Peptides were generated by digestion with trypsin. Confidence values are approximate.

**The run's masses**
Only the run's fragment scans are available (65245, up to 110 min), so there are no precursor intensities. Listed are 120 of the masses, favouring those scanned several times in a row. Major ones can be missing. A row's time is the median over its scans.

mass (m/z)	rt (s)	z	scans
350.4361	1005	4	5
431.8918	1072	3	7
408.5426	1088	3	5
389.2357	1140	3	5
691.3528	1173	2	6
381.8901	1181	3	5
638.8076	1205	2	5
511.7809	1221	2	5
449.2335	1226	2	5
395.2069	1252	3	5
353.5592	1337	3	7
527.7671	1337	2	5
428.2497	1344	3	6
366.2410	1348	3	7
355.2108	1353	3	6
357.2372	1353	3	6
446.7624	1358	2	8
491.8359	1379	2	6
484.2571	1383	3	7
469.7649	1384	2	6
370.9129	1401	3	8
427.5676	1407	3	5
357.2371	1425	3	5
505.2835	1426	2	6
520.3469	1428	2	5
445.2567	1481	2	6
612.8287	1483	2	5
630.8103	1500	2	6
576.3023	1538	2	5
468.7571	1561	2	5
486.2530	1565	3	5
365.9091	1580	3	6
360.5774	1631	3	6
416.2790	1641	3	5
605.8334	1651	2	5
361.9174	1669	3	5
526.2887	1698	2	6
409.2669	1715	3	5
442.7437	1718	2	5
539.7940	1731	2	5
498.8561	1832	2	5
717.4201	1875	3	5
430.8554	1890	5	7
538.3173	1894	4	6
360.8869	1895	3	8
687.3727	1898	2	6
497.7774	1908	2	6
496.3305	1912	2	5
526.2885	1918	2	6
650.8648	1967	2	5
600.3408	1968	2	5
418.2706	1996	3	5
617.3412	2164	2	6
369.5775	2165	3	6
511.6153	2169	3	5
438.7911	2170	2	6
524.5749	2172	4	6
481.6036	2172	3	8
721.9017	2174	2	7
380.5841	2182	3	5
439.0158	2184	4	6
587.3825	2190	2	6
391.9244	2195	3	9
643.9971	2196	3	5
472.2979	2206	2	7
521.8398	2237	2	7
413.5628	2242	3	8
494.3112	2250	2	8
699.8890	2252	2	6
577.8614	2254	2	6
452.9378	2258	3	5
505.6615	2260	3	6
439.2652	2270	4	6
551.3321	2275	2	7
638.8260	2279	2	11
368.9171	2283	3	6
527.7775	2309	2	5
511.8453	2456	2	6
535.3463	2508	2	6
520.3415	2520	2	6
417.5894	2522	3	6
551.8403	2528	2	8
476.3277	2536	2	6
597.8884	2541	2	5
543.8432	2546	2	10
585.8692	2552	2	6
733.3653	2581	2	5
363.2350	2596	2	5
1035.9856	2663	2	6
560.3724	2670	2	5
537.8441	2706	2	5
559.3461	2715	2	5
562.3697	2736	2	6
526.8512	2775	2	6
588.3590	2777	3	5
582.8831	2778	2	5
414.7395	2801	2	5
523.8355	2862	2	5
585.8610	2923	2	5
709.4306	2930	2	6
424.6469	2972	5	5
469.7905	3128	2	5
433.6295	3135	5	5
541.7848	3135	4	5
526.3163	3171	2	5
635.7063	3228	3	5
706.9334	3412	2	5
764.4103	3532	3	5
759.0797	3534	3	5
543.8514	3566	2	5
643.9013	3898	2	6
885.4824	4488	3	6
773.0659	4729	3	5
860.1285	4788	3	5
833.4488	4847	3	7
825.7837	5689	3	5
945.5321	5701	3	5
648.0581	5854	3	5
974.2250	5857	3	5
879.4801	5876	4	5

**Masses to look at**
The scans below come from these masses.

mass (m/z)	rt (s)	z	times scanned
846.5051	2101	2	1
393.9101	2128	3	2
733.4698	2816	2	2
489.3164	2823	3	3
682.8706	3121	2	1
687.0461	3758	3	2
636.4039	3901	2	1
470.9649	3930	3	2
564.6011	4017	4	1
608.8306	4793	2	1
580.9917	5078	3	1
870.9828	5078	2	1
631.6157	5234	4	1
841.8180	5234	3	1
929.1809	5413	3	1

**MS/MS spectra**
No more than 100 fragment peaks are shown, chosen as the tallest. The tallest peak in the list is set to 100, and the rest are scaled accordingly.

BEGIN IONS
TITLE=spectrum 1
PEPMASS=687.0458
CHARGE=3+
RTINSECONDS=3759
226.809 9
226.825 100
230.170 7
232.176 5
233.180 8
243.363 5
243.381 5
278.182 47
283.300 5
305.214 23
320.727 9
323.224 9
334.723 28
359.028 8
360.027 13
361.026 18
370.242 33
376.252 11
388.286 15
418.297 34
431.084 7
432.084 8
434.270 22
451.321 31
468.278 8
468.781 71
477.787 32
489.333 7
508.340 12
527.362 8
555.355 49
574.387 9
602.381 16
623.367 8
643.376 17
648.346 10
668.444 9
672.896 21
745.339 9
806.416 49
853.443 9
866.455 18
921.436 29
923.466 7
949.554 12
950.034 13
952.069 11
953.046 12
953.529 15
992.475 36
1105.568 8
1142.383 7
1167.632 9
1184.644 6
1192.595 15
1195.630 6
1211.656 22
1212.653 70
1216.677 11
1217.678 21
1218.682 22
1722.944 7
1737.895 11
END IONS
Sequences that fit:
  [+304.2071]-LHLAQSLAN[+0.9840]GTPYVNR	high, 99%
Fragment matches:
mz,ion
468.781,b6-H2O++
555.355,b2
806.416,y7
278.182,b2++
992.475,y9
418.297,b1
370.242,b4++
477.787,b6++
921.436,y8
334.723,b3++
305.214,tag ion
434.270,b5++
1192.595,y11
648.346,y5
668.444,b3
527.362,a2
1105.568,y10

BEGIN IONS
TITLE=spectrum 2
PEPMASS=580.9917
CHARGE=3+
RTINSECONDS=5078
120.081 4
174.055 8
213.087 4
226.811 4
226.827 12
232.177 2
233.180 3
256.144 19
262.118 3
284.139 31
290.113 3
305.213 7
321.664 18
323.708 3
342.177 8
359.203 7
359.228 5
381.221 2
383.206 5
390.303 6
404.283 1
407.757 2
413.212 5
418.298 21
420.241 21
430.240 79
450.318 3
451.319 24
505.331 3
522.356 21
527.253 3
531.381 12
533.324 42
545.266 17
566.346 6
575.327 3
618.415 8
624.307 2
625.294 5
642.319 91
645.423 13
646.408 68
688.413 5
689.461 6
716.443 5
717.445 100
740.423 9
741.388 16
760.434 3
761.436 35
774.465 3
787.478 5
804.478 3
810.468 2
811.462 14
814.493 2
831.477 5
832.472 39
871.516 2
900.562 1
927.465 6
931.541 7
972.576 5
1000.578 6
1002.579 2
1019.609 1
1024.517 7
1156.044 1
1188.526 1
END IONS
Sequences that fit:
  [+304.2071]-DLLAPWVPDAPSR	high, 99%
Fragment matches:
mz,ion
717.445,b4
642.319,y6
430.240,y4
646.408,b3
533.324,b2
284.139,internal-PW
420.241,b1
256.144,internal-PW-CO
321.664,y6++
545.266,y5
741.388,y7
618.415,a3
342.177,y3-NH3
1024.517,y9
305.213,tag ion
359.203,y3
927.465,y8
1000.578,b6
972.576,a6
383.206,internal-PWV
413.212,y4-NH3
625.294,y6-NH3
213.087,internal-PD
505.331,a2
527.253,y5-H2O
624.307,y6-H2O
814.493,b5

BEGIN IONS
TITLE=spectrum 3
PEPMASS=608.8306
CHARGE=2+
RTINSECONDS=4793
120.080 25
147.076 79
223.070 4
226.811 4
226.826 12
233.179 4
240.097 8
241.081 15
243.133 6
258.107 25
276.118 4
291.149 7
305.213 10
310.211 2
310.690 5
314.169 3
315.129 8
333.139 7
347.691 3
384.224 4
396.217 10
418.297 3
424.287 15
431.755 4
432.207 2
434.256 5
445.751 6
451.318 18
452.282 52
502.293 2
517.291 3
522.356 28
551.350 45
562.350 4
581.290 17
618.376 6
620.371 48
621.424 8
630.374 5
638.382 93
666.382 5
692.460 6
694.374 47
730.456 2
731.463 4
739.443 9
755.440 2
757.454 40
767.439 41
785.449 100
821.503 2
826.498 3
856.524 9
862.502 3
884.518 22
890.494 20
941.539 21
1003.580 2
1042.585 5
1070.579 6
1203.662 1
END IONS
Sequences that fit:
  [+304.2071]-FVSFVGEQ	high, 99%
Fragment matches:
mz,ion
785.449,b4
638.382,b3
147.076,y1
452.282,b1
620.371,b3-H2O
551.350,b2
767.439,b4-H2O
757.454,a4
258.107,y2-H2O
120.080,immonium F
884.518,b5
941.539,b6
424.287,a1
305.213,tag ion
856.524,a5
315.129,y3-H2O
333.139,y3
1070.579,b7
1042.585,a7
276.118,y2
432.207,y4
Probably co-isolated: [+304.2071]-EM[+15.9949]LPVLEAVAK[+304.2071], charge 3, m/z 608.70; its peaks: y1 451.318, y2 522.356, b2 581.290, y3 621.424, y4 692.460, b3 694.374, y5 821.503, b5 890.494, b6 1003.580, b8 1203.662

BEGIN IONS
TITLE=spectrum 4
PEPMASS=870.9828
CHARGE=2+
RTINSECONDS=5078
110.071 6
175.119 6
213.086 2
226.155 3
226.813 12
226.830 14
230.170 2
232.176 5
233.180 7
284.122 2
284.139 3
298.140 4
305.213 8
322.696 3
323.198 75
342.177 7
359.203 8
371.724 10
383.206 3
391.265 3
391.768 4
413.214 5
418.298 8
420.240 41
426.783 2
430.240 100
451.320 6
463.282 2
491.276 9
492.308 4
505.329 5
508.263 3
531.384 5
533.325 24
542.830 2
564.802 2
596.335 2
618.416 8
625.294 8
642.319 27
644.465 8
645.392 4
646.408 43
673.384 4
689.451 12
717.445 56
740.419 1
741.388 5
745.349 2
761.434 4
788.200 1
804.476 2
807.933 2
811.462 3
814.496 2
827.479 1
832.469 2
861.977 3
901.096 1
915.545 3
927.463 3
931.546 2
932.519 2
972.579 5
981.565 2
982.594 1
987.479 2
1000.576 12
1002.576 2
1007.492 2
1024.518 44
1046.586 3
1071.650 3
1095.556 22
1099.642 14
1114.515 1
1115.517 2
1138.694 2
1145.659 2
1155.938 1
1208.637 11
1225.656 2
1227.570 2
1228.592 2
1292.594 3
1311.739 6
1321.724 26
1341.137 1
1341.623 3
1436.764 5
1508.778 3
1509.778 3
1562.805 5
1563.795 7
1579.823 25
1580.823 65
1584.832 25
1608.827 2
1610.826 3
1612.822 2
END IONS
Same neutral mass as scan 2, at another charge and at about the same time. Shared peaks include scan 2's b5, b6, y3, y4, y6, y7, y8 and y9.
Sequences that fit:
  [+304.2071]-DLLAPWVPDAPSR	high, 99%
Fragment matches:
mz,ion
430.240,y4
717.445,b4
1024.518,y9
646.408,b3
420.240,b1
642.319,y6
1321.724,y12
533.325,b2
1095.556,y10
1099.642,b7
1000.576,b6
689.451,a4
1208.637,y11
305.213,tag ion
359.203,y3
625.294,y6-NH3
618.416,a3
342.177,y3-NH3
175.119,y1
972.579,a6
741.388,y7
505.329,a2
413.214,y4-NH3
284.139,internal-PW
927.463,y8
383.206,internal-PWV
861.977,parent-H2O++
1071.650,a7
814.496,b5
1007.492,y9-NH3
213.086,internal-PD
284.122,internal-PDA

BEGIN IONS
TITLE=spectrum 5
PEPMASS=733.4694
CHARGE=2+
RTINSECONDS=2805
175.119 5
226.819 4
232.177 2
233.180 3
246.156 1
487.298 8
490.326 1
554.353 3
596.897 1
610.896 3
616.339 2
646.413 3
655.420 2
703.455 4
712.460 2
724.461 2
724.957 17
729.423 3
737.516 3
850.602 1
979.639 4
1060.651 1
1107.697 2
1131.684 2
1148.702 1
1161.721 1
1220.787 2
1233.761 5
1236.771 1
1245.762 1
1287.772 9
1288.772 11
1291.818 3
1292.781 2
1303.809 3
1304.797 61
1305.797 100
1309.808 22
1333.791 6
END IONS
Sequences that fit:
  [+304.2071]-K[+304.2071]IEQIAR	low, 50%
  [+304.2071]-K[+304.2071]IEQLAR	low, 50%
Mass alone cannot separate the I and L versions.
Fragment matches, assuming the first:
mz,ion
724.957,parent-NH3++
487.298,y4
175.119,y1
979.639,b3
646.413,b6++
1291.818,b6
610.896,b5++
737.516,b1
554.353,b4++
729.423,y6
724.461,parent-H2O++
1220.787,b5
616.339,y5
1107.697,b4
850.602,b2
246.156,y2

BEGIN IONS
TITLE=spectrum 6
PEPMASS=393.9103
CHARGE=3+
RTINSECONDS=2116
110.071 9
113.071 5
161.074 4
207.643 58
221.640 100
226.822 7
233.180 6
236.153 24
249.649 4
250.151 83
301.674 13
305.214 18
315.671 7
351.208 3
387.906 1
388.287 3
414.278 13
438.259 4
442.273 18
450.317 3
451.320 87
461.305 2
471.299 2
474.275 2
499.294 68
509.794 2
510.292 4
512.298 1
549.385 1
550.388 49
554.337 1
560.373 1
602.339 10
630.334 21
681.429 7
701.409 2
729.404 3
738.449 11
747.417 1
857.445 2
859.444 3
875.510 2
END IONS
Sequences that fit:
  [+42.0106]-MVLLMVK[+304.2071]	low, 50%
  [+42.0106]-MVLLVMK[+304.2071]	very low, 25%
  none of these	very low, 25%
The peaks leave doubt about the order of one residue pair.
Fragment matches, assuming the first:
mz,ion
451.320,y1
499.294,b4
550.388,y2
630.334,b5
305.214,tag ion
602.339,a5
681.429,y3
729.404,b6
471.299,a4
701.409,a6
387.906,parent-H2O+++

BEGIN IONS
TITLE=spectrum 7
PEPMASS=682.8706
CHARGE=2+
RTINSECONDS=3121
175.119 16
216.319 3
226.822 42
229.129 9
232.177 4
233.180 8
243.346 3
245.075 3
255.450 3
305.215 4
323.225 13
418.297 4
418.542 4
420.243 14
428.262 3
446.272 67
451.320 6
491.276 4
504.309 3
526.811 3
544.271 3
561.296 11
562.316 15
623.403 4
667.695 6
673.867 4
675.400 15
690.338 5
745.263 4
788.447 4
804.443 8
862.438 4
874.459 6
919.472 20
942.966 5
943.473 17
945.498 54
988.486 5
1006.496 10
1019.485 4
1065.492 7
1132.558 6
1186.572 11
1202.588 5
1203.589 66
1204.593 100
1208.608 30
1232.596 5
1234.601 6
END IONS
Sequences that fit:
  [+304.2071]-DAALEDSIAR	high, 99%
Fragment matches:
mz,ion
446.272,y4
945.498,y9
919.472,b6
175.119,y1
562.316,b3
675.400,b4
420.243,b1
561.296,y5
1006.496,b7
229.129,y2-NH3
804.443,b5
874.459,y8
988.486,b7-H2O
690.338,y6
673.867,parent-H2O++
305.215,tag ion
491.276,b2
428.262,y4-H2O
544.271,y5-NH3
245.075,internal-ED

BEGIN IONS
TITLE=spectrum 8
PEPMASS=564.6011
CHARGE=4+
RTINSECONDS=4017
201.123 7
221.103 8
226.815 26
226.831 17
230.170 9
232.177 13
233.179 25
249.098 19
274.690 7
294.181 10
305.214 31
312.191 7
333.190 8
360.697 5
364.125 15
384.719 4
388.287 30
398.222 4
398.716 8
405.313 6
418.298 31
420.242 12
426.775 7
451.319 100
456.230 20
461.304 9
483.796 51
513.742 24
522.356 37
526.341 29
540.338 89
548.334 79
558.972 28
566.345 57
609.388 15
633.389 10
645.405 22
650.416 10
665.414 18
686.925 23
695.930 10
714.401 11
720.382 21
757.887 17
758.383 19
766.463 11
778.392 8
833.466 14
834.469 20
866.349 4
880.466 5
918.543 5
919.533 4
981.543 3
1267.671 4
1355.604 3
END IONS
Sequences that fit:
  [+304.2071]-DK[+304.2071]NIPLTVTVDK[+304.2071]	high, 99%
Fragment matches:
mz,ion
451.319,y1
540.338,b4++
548.334,y2-H2O
566.345,y2
483.796,b3++
305.214,tag ion
686.925,b7-H2O++
645.405,b6++
665.414,y3
420.242,b1
766.463,y4
695.930,b7++
294.181,internal-PLT-H2O
312.191,internal-PLT
426.775,b2++
201.123,internal-TV

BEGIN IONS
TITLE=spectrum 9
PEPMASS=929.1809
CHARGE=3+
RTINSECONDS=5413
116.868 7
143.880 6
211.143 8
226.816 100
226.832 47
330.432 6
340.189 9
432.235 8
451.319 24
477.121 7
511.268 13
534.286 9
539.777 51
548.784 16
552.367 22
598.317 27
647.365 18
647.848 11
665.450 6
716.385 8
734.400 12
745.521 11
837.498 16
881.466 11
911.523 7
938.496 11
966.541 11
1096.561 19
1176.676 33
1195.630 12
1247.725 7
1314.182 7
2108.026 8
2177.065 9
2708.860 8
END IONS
Sequences that fit:
  [+304.2071]-GGN[+0.9840]LSFGTGVVIMAPLEGDITK[+304.2071]	fairly high, 95%
Fragment matches:
mz,ion
1176.676,y8
451.319,y1
552.367,y2
1096.561,b9
647.365,b4
837.498,y5
734.400,b5
1195.630,b10
938.496,b7
966.541,y6
881.466,b6
534.286,b3
340.189,internal-PLE
716.385,b5-H2O
1247.725,y9
665.450,y3

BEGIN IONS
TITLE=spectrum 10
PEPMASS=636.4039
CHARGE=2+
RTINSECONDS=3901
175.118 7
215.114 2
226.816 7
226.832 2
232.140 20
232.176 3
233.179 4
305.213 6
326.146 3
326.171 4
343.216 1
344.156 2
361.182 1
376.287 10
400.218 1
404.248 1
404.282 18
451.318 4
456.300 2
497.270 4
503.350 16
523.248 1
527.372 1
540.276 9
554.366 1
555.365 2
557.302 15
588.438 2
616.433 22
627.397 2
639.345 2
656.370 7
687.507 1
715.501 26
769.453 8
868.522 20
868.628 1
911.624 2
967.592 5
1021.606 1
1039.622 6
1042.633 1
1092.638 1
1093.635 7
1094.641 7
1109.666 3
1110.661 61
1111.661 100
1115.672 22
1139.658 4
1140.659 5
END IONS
Sequences that fit:
  [+304.2071]-VVIVPVEGR	high, 99%
Fragment matches:
mz,ion
715.501,b4
616.433,b3
232.140,y2
868.522,y8
404.282,b1
503.350,b2
557.302,y5
376.287,a1
540.276,y5-NH3
769.453,y7
175.118,y1
656.370,y6
305.213,tag ion
326.171,internal-PVE
344.156,y3-NH3
215.114,y2-NH3
588.438,a3
911.624,b6
639.345,y6-NH3
627.397,parent-H2O++
687.507,a4
361.182,y3

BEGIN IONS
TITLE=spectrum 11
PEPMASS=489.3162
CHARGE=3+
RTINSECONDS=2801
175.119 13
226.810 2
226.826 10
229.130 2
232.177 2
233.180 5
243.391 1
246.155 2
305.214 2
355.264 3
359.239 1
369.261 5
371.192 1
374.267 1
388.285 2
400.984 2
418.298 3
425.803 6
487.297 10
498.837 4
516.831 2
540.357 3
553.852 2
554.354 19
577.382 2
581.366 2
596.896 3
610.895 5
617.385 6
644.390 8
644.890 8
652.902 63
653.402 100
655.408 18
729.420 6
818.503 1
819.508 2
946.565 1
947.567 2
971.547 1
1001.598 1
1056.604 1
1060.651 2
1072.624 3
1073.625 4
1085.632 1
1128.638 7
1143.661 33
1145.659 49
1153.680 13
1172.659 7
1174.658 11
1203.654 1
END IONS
Sequences that fit:
  [+304.2071]-K[+304.2071]IEQIAR	low, 45%
  [+304.2071]-K[+304.2071]IEQLAR	low, 45%
Mass alone cannot separate the I and L versions.
Fragment matches, assuming the first:
mz,ion
554.354,b4++
175.119,y1
487.297,y4
425.803,b2++
729.420,y6
610.895,b5++
369.261,b1++
246.155,y2
229.130,y2-NH3
305.214,tag ion
359.239,y3

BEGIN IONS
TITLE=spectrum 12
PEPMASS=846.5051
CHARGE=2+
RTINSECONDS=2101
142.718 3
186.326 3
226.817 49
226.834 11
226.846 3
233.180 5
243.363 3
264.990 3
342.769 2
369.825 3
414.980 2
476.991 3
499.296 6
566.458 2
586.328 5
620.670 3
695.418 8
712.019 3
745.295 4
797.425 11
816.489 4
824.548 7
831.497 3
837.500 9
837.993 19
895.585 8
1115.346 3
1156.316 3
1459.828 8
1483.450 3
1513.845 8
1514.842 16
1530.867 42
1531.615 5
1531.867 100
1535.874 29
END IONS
Sequences that fit:
  [+304.2071]-SK[+304.2071]APNSPVAGR	high, 99%
Fragment matches:
mz,ion
837.993,parent-NH3++
797.425,y8
837.500,parent-H2O++
895.585,b3
695.418,b8++
824.548,b2
499.296,y5
586.328,y6

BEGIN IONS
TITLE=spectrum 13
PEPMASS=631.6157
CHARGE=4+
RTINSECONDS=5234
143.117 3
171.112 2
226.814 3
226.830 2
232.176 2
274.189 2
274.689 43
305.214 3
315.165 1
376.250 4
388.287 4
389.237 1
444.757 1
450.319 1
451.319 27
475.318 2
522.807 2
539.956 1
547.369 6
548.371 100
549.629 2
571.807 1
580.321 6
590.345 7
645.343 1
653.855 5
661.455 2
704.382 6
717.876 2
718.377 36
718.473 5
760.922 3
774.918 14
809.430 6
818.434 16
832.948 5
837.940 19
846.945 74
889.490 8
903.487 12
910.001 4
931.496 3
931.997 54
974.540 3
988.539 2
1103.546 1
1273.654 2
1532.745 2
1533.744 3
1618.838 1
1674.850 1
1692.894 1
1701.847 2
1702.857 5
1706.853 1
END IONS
Sequences that fit:
  [+304.2071]-AVDNALRDFELSGIGLPK[+304.2071]	high, 99%
Fragment matches:
mz,ion
548.371,y2
846.945,b13++
931.997,b15++
274.689,y2++
718.377,b10++
451.319,y1
837.940,b13-H2O++
818.434,b12++
774.918,b11++
903.487,b14++
590.345,b3
704.382,b4
580.321,b8++
809.430,b12-H2O++
653.855,b9++
718.473,y4
376.250,b1
305.214,tag ion
143.117,internal-GI-CO
475.318,b2
988.539,b16++
522.807,b7++
661.455,y3
171.112,internal-GI
571.807,b8-NH3++
1618.838,b12-NH3
1692.894,b13
315.165,internal-SGIG
645.343,b9-NH3++

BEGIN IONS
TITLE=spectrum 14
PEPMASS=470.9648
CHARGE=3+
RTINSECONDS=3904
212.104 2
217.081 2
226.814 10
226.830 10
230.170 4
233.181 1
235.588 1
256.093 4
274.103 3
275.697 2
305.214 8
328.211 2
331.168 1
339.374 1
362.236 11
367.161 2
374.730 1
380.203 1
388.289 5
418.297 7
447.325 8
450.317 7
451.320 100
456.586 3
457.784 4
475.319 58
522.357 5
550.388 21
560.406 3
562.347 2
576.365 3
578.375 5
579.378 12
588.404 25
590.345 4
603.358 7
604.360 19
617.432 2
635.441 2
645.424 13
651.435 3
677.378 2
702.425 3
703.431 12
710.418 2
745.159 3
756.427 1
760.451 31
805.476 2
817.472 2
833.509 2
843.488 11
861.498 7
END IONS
Sequences that fit:
  [+304.2071]-GLLGDTVK[+304.2071]	high, 99%
Fragment matches:
mz,ion
451.320,y1
475.319,b2
760.451,b5
588.404,b3
550.388,y2
645.424,b4
843.488,b6-H2O
362.236,b1
447.325,a2
305.214,tag ion
861.498,b6
256.093,internal-GDT-H2O
274.103,internal-GDT
560.406,a3
651.435,y3
833.509,a6
805.476,y5-H2O
617.432,a4
217.081,internal-DT
275.697,y2++
374.730,y4-H2O++
Probably co-isolated: [+304.2071]-LGEVMGAK[+304.2071], charge 3, m/z 471.62; its peaks: y2 522.357, y3 579.378, b3 604.360, b4 703.431, y4 710.418

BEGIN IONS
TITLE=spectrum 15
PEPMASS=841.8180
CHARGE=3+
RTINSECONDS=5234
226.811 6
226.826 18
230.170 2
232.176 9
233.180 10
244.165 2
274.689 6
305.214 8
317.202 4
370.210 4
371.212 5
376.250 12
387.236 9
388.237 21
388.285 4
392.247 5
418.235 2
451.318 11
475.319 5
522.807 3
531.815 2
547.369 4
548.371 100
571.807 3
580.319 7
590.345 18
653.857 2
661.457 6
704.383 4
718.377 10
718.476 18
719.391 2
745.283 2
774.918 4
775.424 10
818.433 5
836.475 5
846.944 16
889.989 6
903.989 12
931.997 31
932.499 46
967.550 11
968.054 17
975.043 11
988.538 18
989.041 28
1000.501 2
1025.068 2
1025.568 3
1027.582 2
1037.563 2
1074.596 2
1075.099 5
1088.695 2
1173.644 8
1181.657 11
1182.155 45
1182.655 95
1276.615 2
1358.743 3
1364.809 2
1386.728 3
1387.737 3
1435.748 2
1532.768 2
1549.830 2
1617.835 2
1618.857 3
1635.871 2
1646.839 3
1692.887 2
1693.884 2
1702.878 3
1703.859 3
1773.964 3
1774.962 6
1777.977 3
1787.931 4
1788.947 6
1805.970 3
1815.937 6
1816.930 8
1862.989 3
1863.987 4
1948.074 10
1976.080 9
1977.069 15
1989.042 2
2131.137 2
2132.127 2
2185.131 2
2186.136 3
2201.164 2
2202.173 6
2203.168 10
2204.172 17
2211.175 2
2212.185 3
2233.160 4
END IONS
Same neutral mass as scan 13, in a different charge state and at about the same time. The peaks in common include scan 13's b13++, b15++, b16++, y1, y2, y2++, y3 and y4.
Sequences that fit:
  [+304.2071]-AVDNALRDFELSGIGLPK[+304.2071]	high, 99%
Fragment matches:
mz,ion
548.371,y2
932.499,b15++ 13C
931.997,b15++
989.041,b16++ 13C
590.345,b3
988.538,b16++
718.476,y4
968.054,y15++ 13C
846.944,b13++
1977.069,b16 13C
376.250,b1
967.550,y15++
451.318,y1
718.377,b10++
1948.074,a16
775.424,b5
1976.080,b16
305.214,tag ion
580.319,b8++
661.457,y3
1788.947,b14-NH3
274.689,y2++
818.433,b12++
1075.099,y17++ 13C
475.319,b2
774.918,b11++
704.383,b4
1863.987,b15 13C
571.807,b8-NH3++
522.807,b7++
1777.977,a14
1025.568,y16++ 13C
1862.989,b15
1805.970,b14
1693.884,b13 13C
1088.695,y8
1027.582,b7-NH3
1435.748,b10
1025.068,y16++
1074.596,y17++
1692.887,b13
1617.835,b12-H2O
1364.809,y10
653.857,b9++
1635.871,b12

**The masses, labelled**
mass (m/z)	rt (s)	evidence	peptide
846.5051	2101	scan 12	[+304.2071]-SK[+304.2071]APNSPVAGR
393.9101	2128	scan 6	[+42.0106]-MVLLMVK[+304.2071] (only a guess)
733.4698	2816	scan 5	[+304.2071]-K[+304.2071]IEQIAR (I or L uncertain)
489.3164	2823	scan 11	[+304.2071]-K[+304.2071]IEQIAR (I or L uncertain)
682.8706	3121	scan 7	[+304.2071]-DAALEDSIAR
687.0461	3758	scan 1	[+304.2071]-LHLAQSLAN[+0.9840]GTPYVNR
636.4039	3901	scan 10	[+304.2071]-VVIVPVEGR
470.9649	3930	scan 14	[+304.2071]-GLLGDTVK[+304.2071]
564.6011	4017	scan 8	[+304.2071]-DK[+304.2071]NIPLTVTVDK[+304.2071]
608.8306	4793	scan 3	[+304.2071]-FVSFVGEQ
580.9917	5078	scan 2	[+304.2071]-DLLAPWVPDAPSR
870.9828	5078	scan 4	[+304.2071]-DLLAPWVPDAPSR
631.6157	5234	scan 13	[+304.2071]-AVDNALRDFELSGIGLPK[+304.2071]
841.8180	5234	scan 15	[+304.2071]-AVDNALRDFELSGIGLPK[+304.2071]
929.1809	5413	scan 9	[+304.2071]-GGN[+0.9840]LSFGTGVVIMAPLEGDITK[+304.2071]